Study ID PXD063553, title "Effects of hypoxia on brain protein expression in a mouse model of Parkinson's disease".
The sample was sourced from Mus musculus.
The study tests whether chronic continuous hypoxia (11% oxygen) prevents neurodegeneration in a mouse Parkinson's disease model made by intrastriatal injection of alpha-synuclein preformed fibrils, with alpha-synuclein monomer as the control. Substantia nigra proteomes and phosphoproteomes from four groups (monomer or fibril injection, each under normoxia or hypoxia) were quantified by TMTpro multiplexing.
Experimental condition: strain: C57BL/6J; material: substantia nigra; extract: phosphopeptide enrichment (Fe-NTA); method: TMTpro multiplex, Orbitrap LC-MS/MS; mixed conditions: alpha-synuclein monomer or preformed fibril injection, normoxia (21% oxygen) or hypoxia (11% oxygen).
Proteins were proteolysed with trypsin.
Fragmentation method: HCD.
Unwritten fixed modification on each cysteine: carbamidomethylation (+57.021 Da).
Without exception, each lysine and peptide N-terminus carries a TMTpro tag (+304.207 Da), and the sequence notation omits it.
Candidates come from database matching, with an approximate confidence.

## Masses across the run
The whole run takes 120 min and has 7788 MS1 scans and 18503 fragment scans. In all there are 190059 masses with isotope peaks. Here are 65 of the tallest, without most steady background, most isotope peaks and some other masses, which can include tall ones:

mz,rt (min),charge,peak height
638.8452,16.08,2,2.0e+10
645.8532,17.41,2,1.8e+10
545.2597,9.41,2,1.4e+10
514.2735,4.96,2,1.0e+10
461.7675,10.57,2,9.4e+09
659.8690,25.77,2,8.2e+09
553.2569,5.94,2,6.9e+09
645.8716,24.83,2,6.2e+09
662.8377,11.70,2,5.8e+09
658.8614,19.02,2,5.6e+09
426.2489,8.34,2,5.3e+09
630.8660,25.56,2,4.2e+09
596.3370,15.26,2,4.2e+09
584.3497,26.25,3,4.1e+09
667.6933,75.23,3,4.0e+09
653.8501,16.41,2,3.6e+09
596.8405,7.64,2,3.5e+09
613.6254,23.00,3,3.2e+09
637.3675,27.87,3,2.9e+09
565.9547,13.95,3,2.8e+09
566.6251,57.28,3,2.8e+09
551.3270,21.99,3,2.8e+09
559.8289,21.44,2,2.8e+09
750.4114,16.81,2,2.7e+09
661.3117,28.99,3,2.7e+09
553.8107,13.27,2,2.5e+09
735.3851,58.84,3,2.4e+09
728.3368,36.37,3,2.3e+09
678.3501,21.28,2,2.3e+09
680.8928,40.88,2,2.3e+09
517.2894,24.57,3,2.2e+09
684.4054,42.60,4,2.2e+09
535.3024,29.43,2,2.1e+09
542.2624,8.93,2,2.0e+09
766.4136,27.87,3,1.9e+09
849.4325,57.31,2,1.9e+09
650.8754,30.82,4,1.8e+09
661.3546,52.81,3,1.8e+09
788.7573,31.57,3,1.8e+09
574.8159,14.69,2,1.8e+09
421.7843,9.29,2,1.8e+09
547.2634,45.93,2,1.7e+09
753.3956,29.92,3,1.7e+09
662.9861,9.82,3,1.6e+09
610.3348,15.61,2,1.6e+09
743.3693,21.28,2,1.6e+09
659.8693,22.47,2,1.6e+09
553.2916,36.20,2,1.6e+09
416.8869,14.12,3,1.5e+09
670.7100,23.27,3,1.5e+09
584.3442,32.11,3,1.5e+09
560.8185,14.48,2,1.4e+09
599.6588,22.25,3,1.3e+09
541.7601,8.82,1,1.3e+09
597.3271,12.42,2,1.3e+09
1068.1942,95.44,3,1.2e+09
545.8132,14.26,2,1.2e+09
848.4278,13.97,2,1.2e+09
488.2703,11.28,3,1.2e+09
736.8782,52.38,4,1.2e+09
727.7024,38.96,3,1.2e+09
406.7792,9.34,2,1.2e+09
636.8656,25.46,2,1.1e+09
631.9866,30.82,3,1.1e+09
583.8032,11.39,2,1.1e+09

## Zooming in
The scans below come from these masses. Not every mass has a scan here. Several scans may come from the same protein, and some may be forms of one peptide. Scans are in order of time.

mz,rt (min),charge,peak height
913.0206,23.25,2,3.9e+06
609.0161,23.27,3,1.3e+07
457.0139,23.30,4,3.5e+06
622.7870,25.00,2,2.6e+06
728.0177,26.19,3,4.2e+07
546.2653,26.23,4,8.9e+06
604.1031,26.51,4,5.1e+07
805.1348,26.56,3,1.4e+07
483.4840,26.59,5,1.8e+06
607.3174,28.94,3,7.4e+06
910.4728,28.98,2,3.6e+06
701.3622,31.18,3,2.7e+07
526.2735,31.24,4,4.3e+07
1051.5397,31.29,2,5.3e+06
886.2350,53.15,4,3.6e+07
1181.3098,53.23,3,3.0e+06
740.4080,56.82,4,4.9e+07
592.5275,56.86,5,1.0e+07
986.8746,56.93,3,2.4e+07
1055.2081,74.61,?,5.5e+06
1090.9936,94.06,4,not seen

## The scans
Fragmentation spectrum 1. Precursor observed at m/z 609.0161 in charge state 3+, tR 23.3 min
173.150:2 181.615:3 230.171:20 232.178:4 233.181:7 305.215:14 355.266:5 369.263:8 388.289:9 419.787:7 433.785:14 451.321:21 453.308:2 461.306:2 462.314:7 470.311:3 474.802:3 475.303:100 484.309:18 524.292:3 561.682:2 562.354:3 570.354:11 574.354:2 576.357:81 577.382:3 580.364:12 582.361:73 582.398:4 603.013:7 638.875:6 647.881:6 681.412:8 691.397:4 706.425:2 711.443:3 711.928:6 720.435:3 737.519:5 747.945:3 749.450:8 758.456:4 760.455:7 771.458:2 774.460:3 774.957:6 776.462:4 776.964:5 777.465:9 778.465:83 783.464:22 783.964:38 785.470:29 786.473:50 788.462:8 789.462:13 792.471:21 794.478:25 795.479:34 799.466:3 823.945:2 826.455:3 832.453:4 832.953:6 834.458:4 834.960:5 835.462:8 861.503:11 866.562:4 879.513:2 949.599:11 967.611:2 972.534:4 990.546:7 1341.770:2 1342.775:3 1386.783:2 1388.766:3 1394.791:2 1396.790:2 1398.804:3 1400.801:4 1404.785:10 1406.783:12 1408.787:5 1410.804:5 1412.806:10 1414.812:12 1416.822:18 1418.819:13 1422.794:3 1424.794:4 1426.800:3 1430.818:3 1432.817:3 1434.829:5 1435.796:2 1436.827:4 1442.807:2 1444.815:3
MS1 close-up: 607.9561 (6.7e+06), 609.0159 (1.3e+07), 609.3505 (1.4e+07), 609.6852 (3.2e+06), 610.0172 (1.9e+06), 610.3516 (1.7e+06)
ID: KET[+79.9663]PTEK
Est. probability: 0.99
From: Neurofilament heavy polypeptide (Nefh, P19246)
Ions assigned: y1 (451.321), y2 (580.364), y3 (681.412), y4 (778.465), b1 (737.519), b1++ (369.263), b2 (866.562), b2++ (433.785), b3++ (524.292), y2-H2O (562.354), y4-H2O (760.455), y5-H3PO4 (861.503), y6-H3PO4 (990.546), b3-H3PO4 (949.599), b3-H3PO4++ (475.303), b5-H3PO4++ (574.354), b6-H3PO4++ (638.875), precursor-H3PO4+++ (576.357), precursor-H2O+++ (603.013), whole tag (305.215)

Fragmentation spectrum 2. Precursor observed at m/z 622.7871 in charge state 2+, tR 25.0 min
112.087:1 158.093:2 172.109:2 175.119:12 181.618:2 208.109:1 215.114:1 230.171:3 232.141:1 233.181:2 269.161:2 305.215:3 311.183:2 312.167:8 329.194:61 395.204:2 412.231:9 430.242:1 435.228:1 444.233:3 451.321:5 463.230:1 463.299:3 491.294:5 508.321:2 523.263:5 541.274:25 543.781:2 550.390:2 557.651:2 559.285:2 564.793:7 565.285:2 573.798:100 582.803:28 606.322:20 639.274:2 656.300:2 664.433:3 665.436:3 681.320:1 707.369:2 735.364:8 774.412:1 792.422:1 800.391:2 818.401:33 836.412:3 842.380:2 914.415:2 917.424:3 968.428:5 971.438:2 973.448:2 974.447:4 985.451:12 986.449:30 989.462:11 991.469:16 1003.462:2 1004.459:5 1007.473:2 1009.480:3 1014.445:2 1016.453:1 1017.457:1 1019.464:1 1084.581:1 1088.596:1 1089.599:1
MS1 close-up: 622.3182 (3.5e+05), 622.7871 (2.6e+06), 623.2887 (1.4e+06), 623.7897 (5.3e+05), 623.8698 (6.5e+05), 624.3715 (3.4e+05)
ID: WDET[+79.9663]PGR
Est. probability: 0.99
From: Splicing factor 3B subunit 1 (Sf3b1, Q99NB9)
Ions assigned: y1 (175.119), y2 (232.141), y3 (329.194), b1 (491.294), b2 (606.322), b3 (735.364), y1-NH3 (158.093), y2-NH3 (215.114), y3-H2O (311.183), y3-NH3 (312.167), y4-H3PO4 (412.231), y5-H3PO4 (541.274), y6-H3PO4 (656.300), b4-H3PO4 (818.401), a1 (463.299), a3 (707.369), precursor-H3PO4++ (573.798), imm(R-NH3) (112.087), whole tag (305.215)

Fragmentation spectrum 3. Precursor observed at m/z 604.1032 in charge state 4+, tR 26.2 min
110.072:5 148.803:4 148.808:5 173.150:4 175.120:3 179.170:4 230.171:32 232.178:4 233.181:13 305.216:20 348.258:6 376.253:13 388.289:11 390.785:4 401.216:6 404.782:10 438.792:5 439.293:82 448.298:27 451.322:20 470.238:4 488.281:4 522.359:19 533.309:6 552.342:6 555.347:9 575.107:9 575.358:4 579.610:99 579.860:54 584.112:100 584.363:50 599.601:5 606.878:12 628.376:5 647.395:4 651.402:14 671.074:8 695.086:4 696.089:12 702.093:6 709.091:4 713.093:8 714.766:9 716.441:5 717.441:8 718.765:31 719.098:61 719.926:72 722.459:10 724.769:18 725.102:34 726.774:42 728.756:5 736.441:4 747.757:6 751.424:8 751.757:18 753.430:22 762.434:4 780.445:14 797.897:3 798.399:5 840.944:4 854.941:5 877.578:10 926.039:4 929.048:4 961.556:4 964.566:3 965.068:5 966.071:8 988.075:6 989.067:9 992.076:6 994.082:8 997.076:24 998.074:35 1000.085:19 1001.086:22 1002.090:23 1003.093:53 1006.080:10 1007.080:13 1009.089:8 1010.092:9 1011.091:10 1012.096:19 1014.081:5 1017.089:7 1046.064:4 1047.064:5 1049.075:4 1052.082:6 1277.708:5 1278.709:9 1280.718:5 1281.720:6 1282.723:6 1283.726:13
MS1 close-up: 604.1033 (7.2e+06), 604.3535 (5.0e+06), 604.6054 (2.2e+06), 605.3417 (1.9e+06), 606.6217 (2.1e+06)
ID: AKS[+79.9663]PEKEEAK
Est. probability: 0.99
From: Neurofilament heavy polypeptide (Nefh, P19246)
Ions assigned: y1 (451.322), y2 (522.359), y3 (651.402), y4 (780.445), y5++ (606.878), y7++ (719.926), b1 (376.253), b2++ (404.782), b3++ (488.281), y4-H2O (762.434), b3-H3PO4 (877.578), b3-H3PO4++ (439.293), b5-H3PO4++ (552.342), a1 (348.258), precursor-H3PO4++++ (579.610), precursor-H2O++++ (599.601), whole tag (305.216), precursor-H3PO4++++ isotope (579.860)

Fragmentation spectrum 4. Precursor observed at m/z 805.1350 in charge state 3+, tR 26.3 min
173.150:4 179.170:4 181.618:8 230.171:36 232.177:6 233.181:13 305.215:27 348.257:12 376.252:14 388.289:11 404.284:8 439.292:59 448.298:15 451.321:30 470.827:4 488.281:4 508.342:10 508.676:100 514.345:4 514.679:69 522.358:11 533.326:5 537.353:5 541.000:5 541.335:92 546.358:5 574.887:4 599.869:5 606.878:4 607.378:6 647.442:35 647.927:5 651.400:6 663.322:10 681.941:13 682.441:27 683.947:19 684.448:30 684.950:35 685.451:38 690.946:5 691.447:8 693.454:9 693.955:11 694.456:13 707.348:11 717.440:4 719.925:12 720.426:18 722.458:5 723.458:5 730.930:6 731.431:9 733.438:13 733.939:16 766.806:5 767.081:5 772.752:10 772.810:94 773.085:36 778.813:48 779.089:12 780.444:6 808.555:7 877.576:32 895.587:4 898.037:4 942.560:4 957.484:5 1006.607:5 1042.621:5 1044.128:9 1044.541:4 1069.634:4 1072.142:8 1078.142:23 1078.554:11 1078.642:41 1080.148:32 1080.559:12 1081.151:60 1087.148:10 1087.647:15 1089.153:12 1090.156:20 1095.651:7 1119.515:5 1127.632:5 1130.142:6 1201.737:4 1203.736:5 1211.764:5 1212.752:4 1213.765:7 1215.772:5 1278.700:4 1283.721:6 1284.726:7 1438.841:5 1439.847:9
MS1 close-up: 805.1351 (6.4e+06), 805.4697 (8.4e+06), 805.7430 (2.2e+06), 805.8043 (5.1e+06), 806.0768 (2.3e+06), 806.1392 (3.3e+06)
The same neutral mass as scan 3, in a different charge state and at about the same time. The peaks in common include that scan's b1, b3++, y1, y2, y3, y4, y5++ and y7++.
ID: AKS[+79.9663]PEKEEAK
Est. probability: 0.90
From: Neurofilament heavy polypeptide (Nefh, P19246)
Ions assigned: y1 (451.321), y2 (522.358), y3 (651.400), y4 (780.444), y5 (1212.752), y5++ (606.878), y7 (1438.841), y7++ (719.925), b1 (376.252), b2 (808.555), b3++ (488.281), b3-H3PO4 (877.576), b3-H3PO4++ (439.292), a1 (348.257), whole tag (305.215), y7++ isotope (720.426)

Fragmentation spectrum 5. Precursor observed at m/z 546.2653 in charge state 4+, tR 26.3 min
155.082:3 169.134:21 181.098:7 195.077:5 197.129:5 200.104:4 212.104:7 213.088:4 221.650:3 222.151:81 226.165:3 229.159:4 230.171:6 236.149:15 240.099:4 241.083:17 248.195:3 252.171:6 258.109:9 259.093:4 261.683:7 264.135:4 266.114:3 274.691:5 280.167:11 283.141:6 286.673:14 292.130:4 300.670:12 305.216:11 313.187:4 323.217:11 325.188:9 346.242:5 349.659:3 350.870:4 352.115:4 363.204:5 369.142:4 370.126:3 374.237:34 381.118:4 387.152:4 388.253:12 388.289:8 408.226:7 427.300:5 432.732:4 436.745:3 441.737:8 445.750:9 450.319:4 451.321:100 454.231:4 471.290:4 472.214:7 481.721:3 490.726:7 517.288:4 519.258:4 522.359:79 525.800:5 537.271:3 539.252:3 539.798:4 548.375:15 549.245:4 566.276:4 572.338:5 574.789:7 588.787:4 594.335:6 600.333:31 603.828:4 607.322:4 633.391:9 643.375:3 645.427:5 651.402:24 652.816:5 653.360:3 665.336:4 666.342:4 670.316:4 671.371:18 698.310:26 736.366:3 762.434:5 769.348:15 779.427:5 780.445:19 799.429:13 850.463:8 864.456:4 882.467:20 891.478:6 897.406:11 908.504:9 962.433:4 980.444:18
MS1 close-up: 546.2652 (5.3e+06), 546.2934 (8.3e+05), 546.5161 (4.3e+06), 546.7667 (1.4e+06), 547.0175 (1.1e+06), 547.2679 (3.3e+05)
ID: S[+79.9663]PEAQT[+79.9663]PVQEEAK
Est. probability: 0.99
From: Neurofilament heavy polypeptide (Nefh, P19246)
Ions assigned: y1 (451.321), y1++ (226.165), y2 (522.359), y2++ (261.683), y3 (651.402), y4 (780.445), y5 (908.504), b1 (472.214), b3 (698.310), b4 (769.348), b5 (897.406), y3-H2O (633.391), y4-H2O (762.434), y5-NH3 (891.478), y5-H2O++ (445.750), y8-H3PO4++ (594.335), b2-H3PO4 (471.290), b3-H3PO4 (600.333), b4-H3PO4 (671.371), b5-H3PO4 (799.429), b6-H3PO4 (980.444), a3 (670.316), int. PV-CO (169.134), int. PV (197.129), int. AQ (200.104), int. QE-H2O (240.099), int. EE-H2O (241.083), int. QE (258.109), int. EE (259.093), int. PVQ (325.188), int. QEE-H2O (369.142), int. AQT[+79.9663] (381.118), int. QEE (387.152), int. PVQE (454.231), whole tag (305.216)

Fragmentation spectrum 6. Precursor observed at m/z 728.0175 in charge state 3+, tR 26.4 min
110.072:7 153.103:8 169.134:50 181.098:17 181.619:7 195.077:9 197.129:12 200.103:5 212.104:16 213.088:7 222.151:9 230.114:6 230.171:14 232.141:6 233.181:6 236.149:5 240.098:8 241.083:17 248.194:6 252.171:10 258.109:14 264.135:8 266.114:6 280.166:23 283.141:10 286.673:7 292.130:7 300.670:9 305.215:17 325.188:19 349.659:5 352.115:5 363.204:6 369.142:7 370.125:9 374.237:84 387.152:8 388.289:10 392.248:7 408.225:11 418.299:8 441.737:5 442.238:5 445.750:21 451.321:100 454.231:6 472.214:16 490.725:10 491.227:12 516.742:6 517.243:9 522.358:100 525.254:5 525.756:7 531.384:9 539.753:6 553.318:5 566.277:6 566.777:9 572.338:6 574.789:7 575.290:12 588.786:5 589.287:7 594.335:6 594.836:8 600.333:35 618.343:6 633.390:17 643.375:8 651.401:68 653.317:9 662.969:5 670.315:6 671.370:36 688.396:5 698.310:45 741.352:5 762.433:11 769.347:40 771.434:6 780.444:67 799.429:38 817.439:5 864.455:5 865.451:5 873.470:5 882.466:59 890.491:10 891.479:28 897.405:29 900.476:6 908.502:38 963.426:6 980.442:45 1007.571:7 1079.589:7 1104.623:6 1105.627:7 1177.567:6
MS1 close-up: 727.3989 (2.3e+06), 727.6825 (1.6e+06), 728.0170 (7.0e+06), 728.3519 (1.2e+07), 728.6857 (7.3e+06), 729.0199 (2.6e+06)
Same neutral mass as scan 5, at another charge and at about the same time. Recurring here: that scan's b3, b4, b5, y1, y2, y3, y4 and y5.
ID: S[+79.9663]PEAQT[+79.9663]PVQEEAK
Est. probability: 0.99
From: Neurofilament heavy polypeptide (Nefh, P19246)
Ions assigned: y1 (451.321), y2 (522.358), y3 (651.401), y4 (780.444), y5 (908.502), y6 (1007.571), y7 (1104.623), b1 (472.214), b3 (698.310), b4 (769.347), b5 (897.405), y3-H2O (633.390), y4-H2O (762.433), y5-H2O (890.491), y5-NH3 (891.479), y5-H2O++ (445.750), y8-H3PO4++ (594.335), b3-H3PO4 (600.333), b4-H3PO4 (671.370), b5-H3PO4 (799.429), b6-H3PO4 (980.442), a3 (670.315), a4 (741.352), int. PV-CO (169.134), int. PV (197.129), int. AQ (200.103), int. QE-CO (230.114), int. QE-H2O (240.098), int. QE (258.109), int. PVQ (325.188), int. QEE-H2O (369.142), int. QEE (387.152), int. PVQE (454.231), whole tag (305.215), y8-H3PO4++ isotope (594.836), y7 isotope (1105.627)

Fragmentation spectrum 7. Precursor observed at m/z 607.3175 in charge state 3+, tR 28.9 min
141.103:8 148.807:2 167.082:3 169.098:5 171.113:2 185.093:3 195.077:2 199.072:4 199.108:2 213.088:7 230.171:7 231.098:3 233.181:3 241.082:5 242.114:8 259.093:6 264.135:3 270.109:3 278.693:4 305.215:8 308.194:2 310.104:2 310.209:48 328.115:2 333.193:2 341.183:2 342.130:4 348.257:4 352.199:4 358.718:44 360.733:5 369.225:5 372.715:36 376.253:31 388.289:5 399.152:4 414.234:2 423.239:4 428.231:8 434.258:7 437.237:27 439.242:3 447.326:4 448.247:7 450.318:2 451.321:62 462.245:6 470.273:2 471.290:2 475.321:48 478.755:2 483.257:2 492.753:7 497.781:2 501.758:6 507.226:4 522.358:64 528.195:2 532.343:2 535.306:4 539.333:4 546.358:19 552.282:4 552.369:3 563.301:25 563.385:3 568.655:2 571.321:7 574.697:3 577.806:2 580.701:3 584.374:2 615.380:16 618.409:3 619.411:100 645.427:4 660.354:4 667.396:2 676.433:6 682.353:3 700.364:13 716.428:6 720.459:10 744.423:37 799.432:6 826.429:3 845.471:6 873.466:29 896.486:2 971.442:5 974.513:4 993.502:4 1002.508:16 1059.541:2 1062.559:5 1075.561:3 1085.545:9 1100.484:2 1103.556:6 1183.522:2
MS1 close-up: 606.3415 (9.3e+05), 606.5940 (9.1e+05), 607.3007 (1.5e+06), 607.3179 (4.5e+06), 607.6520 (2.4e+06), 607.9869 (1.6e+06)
ID: AVAS[+79.9663]EEETPAK
Est. probability: 0.99
From: Neurofilament heavy polypeptide (Nefh, P19246)
Ions assigned: y1 (451.321), y2 (522.358), y3 (619.411), y3++ (310.209), y4 (720.459), y4++ (360.733), b1 (376.253), b2 (475.321), b3 (546.358), b6 (971.442), b7 (1100.484), b4-H3PO4 (615.380), b5-H3PO4 (744.423), b6-H3PO4 (873.466), b7-H3PO4 (1002.508), b8-H3PO4 (1103.556), b8-H2O (1183.522), a1 (348.257), a2 (447.326), int. PA-CO (141.103), int. PA (169.098), int. VA (171.113), int. TP (199.108), int. ET-H2O (213.088), int. ET (231.098), int. EE-H2O (241.082), int. EE (259.093), whole tag (305.215)

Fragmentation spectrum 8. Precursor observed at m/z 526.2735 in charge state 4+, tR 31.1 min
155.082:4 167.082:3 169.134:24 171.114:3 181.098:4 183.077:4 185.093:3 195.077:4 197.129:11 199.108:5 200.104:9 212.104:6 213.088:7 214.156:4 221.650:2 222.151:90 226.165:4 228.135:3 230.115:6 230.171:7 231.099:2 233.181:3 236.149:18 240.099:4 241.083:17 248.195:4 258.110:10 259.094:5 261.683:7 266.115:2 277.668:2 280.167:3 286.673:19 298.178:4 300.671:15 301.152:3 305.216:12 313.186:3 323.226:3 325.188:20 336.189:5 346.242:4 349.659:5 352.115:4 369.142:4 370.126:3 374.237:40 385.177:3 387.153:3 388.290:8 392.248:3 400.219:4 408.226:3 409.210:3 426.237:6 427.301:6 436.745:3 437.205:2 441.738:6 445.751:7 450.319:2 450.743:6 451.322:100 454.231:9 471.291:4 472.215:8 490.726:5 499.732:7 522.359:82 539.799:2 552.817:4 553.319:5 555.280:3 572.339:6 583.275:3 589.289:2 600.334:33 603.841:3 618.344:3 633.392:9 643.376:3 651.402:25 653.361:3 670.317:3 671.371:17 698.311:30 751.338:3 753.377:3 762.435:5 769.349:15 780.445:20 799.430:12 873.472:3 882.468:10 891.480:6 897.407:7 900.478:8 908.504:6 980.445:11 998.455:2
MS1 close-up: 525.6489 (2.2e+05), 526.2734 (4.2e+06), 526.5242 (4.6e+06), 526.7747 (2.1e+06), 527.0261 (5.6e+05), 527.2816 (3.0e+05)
Relative to scan 6, this peptide measures about 79.97 Da lighter. The peaks in common include that scan's b3, b4, b5, y1, y2, y3, y4 and y5.
ID: S[+79.9663]PEAQTPVQEEAK
Est. probability: 0.99
From: Neurofilament heavy polypeptide (Nefh, P19246)
Ions assigned: y1 (451.322), y1++ (226.165), y2 (522.359), y2++ (261.683), y3 (651.402), y4 (780.445), y5 (908.504), y7++ (552.817), b1 (472.215), b3 (698.311), b4 (769.349), b5 (897.407), b6 (998.455), y3-H2O (633.392), y4-H2O (762.435), y5-NH3 (891.480), y5-H2O++ (445.751), b2-H3PO4 (471.291), b3-H3PO4 (600.334), b4-H3PO4 (671.371), b4-H2O (751.338), b5-H3PO4 (799.430), b6-H3PO4 (900.478), b6-H2O (980.445), a3 (670.317), int. PV-CO (169.134), int. TP-CO (171.114), int. TP-H2O (181.098), int. PV (197.129), int. TP (199.108), int. AQ (200.104), int. QT-H2O (212.104), int. VQ (228.135), int. QT (230.115), int. EE-CO (231.099), int. QE-H2O (240.099), int. EE-H2O (241.083), int. QE (258.110), int. EE (259.094), int. TPV-H2O (280.167), int. TPV (298.178), int. AQT (301.152), int. PVQ (325.188), int. QEE-H2O (369.142), int. QEE (387.153), int. QTPV (426.237), int. PVQE (454.231), int. PVQEE (583.275), whole tag (305.216), y7++ isotope (553.319)

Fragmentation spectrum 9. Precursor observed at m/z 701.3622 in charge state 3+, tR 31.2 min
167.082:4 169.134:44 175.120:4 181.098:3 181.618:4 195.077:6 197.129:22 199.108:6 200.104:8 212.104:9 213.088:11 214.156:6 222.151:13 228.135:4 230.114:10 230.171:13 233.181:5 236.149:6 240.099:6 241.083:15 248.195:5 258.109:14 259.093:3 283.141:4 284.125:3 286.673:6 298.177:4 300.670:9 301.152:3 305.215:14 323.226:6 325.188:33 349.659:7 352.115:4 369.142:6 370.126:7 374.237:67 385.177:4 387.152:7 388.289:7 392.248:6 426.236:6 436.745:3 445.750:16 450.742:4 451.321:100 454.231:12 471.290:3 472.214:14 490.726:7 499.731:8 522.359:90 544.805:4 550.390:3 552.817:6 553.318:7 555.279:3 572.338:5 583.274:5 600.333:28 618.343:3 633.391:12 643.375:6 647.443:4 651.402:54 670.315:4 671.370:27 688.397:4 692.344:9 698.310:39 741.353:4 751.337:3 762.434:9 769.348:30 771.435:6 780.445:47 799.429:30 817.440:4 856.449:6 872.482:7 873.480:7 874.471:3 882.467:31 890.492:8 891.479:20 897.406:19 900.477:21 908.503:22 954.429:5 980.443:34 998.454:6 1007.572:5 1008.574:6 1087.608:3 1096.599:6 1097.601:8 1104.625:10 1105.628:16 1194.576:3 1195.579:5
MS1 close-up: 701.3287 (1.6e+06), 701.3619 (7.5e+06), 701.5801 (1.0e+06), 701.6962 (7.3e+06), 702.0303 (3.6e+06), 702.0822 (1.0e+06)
The same neutral mass as scan 8, in a different charge state and at about the same time. Recurring here: scan 8's b5, b6, y1, y2, y3, y4, y5 and y7++.
ID: S[+79.9663]PEAQTPVQEEAK
Est. probability: 0.99
From: Neurofilament heavy polypeptide (Nefh, P19246)
Ions assigned: y1 (451.321), y2 (522.359), y3 (651.402), y4 (780.445), y5 (908.503), y6 (1007.572), y7 (1104.625), y7++ (552.817), b1 (472.214), b3 (698.310), b4 (769.348), b5 (897.406), b6 (998.454), b8 (1194.576), y3-H2O (633.391), y4-H2O (762.434), y5-H2O (890.492), y5-NH3 (891.479), y5-H2O++ (445.750), y7-NH3 (1087.608), b2-H3PO4 (471.290), b3-H3PO4 (600.333), b4-H3PO4 (671.370), b4-H2O (751.337), b5-H3PO4 (799.429), b6-H3PO4 (900.477), b6-H2O (980.443), b8-H3PO4 (1096.599), a3 (670.315), a4 (741.353), int. PV-CO (169.134), int. TP-H2O (181.098), int. PV (197.129), int. TP (199.108), int. AQ (200.104), int. QT-H2O (212.104), int. VQ (228.135), int. QT (230.114), int. QE-H2O (240.099), int. EE-H2O (241.083), int. QE (258.109), int. EE (259.093), int. AQT-H2O (283.141), int. TPV (298.177), int. AQT (301.152), int. PVQ (325.188), int. QEE-H2O (369.142), int. QEE (387.152), int. QTPV (426.236), int. PVQE (454.231), int. PVQEE (583.274), whole tag (305.215), y7++ isotope (553.318), y6 isotope (1008.574)

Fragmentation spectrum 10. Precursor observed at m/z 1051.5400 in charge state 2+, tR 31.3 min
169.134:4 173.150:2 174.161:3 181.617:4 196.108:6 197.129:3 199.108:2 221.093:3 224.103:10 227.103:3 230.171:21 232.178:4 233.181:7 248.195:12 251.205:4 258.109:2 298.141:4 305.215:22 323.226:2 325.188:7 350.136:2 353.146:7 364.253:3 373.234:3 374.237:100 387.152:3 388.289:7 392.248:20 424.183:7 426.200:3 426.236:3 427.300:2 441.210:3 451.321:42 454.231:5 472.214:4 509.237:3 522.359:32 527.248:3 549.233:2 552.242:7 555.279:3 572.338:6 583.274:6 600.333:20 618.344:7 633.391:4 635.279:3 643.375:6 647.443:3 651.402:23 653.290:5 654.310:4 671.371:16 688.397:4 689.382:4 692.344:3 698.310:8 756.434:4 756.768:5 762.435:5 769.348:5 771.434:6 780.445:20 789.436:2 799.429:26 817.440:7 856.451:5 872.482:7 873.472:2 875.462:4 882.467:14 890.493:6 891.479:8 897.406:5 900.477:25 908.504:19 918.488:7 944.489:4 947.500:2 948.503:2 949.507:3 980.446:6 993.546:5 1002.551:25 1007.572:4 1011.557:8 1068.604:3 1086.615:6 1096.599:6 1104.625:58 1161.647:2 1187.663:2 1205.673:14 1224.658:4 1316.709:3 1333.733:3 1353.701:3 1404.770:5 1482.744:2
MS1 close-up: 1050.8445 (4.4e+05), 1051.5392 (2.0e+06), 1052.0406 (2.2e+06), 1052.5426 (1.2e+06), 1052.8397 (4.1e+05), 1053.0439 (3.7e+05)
Same neutral mass as scan 8, in a different charge state and at about the same time. Recurring here: scan 8's b3, b4, b5, y1, y2, y3, y4 and y5.
ID: S[+79.9663]PEAQTPVQEEAK
Est. probability: 0.99
From: Neurofilament heavy polypeptide (Nefh, P19246)
Ions assigned: y1 (451.321), y2 (522.359), y3 (651.402), y4 (780.445), y5 (908.504), y6 (1007.572), y7 (1104.625), y8 (1205.673), y9 (1333.733), y10 (1404.770), b1 (472.214), b3 (698.310), b4 (769.348), b5 (897.406), y3-H2O (633.391), y4-H2O (762.435), y5-H2O (890.493), y5-NH3 (891.479), y7-H2O (1086.615), y8-H2O (1187.663), y9-NH3 (1316.709), b3-H3PO4 (600.333), b4-H3PO4 (671.371), b5-H3PO4 (799.429), b6-H3PO4 (900.477), b6-H2O (980.446), b8-H3PO4 (1096.599), b9-H3PO4 (1224.658), b10-H3PO4 (1353.701), b11-H3PO4 (1482.744), precursor-H3PO4++ (1002.551), int. PV-CO (169.134), int. PV (197.129), int. TP (199.108), int. PE (227.103), int. QE (258.109), int. PEA (298.141), int. PVQ (325.188), int. QEE (387.152), int. PEAQ (426.200), int. QTPV (426.236), int. PVQE (454.231), int. PEAQT (527.248), int. PVQEE (583.274), int. PVQEEA (654.310), whole tag (305.215)

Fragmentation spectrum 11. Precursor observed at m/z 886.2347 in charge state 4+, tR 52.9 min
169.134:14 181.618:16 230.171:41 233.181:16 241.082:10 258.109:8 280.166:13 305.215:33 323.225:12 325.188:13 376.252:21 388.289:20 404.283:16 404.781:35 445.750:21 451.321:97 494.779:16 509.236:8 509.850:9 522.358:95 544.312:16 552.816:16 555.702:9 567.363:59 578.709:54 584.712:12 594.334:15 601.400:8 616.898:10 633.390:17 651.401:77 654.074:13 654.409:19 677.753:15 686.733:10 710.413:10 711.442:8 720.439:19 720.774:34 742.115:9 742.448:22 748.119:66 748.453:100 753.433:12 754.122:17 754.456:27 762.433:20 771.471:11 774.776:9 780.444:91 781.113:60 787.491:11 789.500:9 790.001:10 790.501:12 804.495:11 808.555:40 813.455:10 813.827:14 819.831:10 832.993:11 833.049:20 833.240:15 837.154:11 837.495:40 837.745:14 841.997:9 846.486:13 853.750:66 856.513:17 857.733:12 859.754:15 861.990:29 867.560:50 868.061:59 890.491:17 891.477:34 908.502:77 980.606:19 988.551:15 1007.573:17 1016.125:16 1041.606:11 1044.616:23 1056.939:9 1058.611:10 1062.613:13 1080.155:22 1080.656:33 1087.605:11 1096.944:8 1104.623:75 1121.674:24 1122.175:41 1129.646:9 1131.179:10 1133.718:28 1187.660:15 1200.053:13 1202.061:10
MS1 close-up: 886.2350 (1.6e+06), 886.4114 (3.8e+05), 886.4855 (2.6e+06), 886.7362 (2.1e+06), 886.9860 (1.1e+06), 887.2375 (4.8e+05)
Against scan 5, this peptide measures about 1359.88 Da heavier. The peaks in common include that scan's y1, y2, y3, y4 and y5.
ID: AKPLDVKS[+79.9663]PEAQT[+79.9663]PVQEEAK
Est. probability: 0.99
From: Neurofilament heavy polypeptide (Nefh, P19246)
Ions assigned: y1 (451.321), y2 (522.358), y3 (651.401), y4 (780.444), y5 (908.502), y6 (1007.573), y7 (1104.623), y7++ (552.816), b1 (376.252), b2 (808.555), b2++ (404.781), b4++ (509.850), b5 (1133.718), b5++ (567.363), b6++ (616.898), b7++ (833.049), b7+++ (555.702), b10+++ (686.733), b11+++ (710.413), y3-H2O (633.390), y4-H2O (762.433), y5-H2O (890.491), y5-NH3 (891.477), y5-H2O++ (445.750), y7-NH3 (1087.605), y8-H3PO4 (1187.660), y8-H3PO4++ (594.334), b8-H3PO4++ (867.560), b10-H3PO4++ (980.606), b11-H3PO4++ (1016.125), b12-H3PO4++ (1080.155), int. QE (258.109), int. PVQ (325.188), whole tag (305.215), b8-H3PO4++ isotope (868.061), b12-H3PO4++ isotope (1080.656)

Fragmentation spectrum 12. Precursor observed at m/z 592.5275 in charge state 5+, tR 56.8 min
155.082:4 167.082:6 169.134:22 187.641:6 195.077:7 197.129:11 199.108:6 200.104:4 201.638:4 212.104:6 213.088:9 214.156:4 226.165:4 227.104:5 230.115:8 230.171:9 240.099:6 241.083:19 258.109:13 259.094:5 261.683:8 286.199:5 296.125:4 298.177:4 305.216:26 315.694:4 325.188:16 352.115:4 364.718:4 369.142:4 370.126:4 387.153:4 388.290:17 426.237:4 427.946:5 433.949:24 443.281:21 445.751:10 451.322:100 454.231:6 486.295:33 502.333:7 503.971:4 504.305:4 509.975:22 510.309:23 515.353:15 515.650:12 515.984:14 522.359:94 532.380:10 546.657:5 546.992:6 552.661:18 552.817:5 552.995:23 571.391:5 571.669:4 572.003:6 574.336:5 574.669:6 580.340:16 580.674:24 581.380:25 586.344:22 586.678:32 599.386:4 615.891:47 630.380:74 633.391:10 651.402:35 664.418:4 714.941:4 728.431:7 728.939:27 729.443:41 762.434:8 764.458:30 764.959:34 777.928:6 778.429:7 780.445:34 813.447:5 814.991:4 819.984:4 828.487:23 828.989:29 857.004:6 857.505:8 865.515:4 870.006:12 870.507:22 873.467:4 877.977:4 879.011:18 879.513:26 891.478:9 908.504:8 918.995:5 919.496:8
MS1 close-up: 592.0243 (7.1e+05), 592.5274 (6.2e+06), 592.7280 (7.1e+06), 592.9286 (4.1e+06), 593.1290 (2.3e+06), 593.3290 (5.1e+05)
Compared with scan 11, this peptide measures about 583.31 Da lighter. Recurring here: scan 11's y1, y2, y3, y4, y5 and y7++.
ID: PLDVKS[+79.9663]PEAQTPVQEEAK
Est. probability: 0.99
From: Neurofilament heavy polypeptide (Nefh, P19246)
Ions assigned: y1 (451.322), y1++ (226.165), y2 (522.359), y2++ (261.683), y3 (651.402), y4 (780.445), y5 (908.504), y7++ (552.817), b2 (515.353), b3 (630.380), b4 (729.443), b5++ (581.380), b8++ (777.928), b9++ (813.447), y3-H2O (633.391), y4-H2O (762.434), y5-NH3 (891.478), y5-H2O++ (445.751), b6-H3PO4++ (615.891), b7-H3PO4++ (664.418), b8-H3PO4++ (728.939), b9-H3PO4++ (764.458), b10-H3PO4++ (828.487), b11-H3PO4++ (879.011), b11-H2O++ (918.995), int. PV-CO (169.134), int. PV (197.129), int. TP (199.108), int. AQ (200.104), int. QT-H2O (212.104), int. PE (227.104), int. QT (230.115), int. QE-H2O (240.099), int. EE-H2O (241.083), int. QE (258.109), int. EE (259.094), int. TPV (298.177), int. PVQ (325.188), int. QEE-H2O (369.142), int. QEE (387.153), int. QTPV (426.237), int. PVQE (454.231), int. VK (532.380), whole tag (305.216), b9-H3PO4++ isotope (764.959), b8++ isotope (778.429), b10-H3PO4++ isotope (828.989), b11-H3PO4++ isotope (879.513), b11-H2O++ isotope (919.496)

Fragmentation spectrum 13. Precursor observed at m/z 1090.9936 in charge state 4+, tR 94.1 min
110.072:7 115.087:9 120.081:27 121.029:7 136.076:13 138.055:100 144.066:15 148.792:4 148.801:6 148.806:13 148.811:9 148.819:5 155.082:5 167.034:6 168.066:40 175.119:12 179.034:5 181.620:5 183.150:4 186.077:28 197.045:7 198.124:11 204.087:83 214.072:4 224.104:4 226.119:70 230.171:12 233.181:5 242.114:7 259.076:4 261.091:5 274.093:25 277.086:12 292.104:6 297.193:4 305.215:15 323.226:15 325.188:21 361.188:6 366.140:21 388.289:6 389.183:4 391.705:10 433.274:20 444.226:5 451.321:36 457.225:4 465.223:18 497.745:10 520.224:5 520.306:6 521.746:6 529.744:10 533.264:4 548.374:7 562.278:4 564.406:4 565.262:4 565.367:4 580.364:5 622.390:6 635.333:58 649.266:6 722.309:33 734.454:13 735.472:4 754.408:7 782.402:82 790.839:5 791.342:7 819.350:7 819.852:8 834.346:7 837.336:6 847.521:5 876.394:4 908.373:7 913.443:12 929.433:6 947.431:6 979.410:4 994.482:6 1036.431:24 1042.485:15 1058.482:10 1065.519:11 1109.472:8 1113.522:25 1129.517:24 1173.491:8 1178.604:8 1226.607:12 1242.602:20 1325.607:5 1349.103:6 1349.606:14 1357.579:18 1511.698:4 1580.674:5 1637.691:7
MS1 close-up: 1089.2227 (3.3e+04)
ID: QSDFMEALPQVPGSFM[+15.9949]EGQLLGPGS[+79.9663]PSHGAADCGGCLR
Est. probability: 0.98
From: Golgi reassembly-stacking protein 1 (Gorasp1, Q91X51)
Ions assigned: y1 (175.119), y5 (562.278), y6 (722.309), y7 (837.336), y8 (908.373), y9 (979.410), y10 (1036.431), y11 (1173.491), y13 (1357.579), b1 (433.274), b2 (520.306), b3 (635.333), b4 (782.402), b5 (913.443), b6 (1042.485), b7 (1113.522), b8 (1226.607), y16-H3PO4 (1580.674), y16-H3PO4++ (790.839), y17-H3PO4 (1637.691), y17-H3PO4++ (819.350), a4 (754.408), int. PGS-H2O (224.104), int. PGS (242.114), int. PQV (325.188), int. PGSF (389.183), imm(H) (110.072), imm(F) (120.081), whole tag (305.215), y16-H3PO4++ isotope (791.342), y17-H3PO4++ isotope (819.852)

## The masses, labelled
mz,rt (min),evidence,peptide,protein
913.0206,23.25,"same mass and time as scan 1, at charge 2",KET[+79.9663]PTEK,Nefh
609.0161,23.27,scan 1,KET[+79.9663]PTEK,Nefh
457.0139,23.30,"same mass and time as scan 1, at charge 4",KET[+79.9663]PTEK,Nefh
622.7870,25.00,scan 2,WDET[+79.9663]PGR,Sf3b1
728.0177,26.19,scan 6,S[+79.9663]PEAQT[+79.9663]PVQEEAK,Nefh
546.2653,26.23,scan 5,S[+79.9663]PEAQT[+79.9663]PVQEEAK,Nefh
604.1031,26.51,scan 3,AKS[+79.9663]PEKEEAK,Nefh
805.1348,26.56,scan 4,AKS[+79.9663]PEKEEAK,Nefh
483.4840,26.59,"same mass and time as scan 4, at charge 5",AKS[+79.9663]PEKEEAK,Nefh
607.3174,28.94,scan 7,AVAS[+79.9663]EEETPAK,Nefh
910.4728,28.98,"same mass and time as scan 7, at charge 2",AVAS[+79.9663]EEETPAK,Nefh
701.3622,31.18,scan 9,S[+79.9663]PEAQTPVQEEAK,Nefh
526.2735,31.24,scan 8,S[+79.9663]PEAQTPVQEEAK,Nefh
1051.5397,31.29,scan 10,S[+79.9663]PEAQTPVQEEAK,Nefh
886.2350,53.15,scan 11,AKPLDVKS[+79.9663]PEAQT[+79.9663]PVQEEAK,Nefh
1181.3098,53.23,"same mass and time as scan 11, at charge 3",AKPLDVKS[+79.9663]PEAQT[+79.9663]PVQEEAK,Nefh
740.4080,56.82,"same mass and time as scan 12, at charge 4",PLDVKS[+79.9663]PEAQTPVQEEAK,Nefh
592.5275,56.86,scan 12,PLDVKS[+79.9663]PEAQTPVQEEAK,Nefh
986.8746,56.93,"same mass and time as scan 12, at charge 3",PLDVKS[+79.9663]PEAQTPVQEEAK,Nefh
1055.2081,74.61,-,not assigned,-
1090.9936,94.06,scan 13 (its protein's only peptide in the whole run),QSDFMEALPQVPGSFM[+15.9949]EGQLLGPGS[+79.9663]PSHGAADCGGCLR,Gorasp1 (rests on one peptide)

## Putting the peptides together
- Scans 1, 3, 4, 5, 6, 7, 8, 9, 10, 11 and 12: 6 peptides of Neurofilament heavy polypeptide (Nefh, P19246). These scans cover residues 827-846, 865-874, 937-943 and 962-972 of its 1090 residues.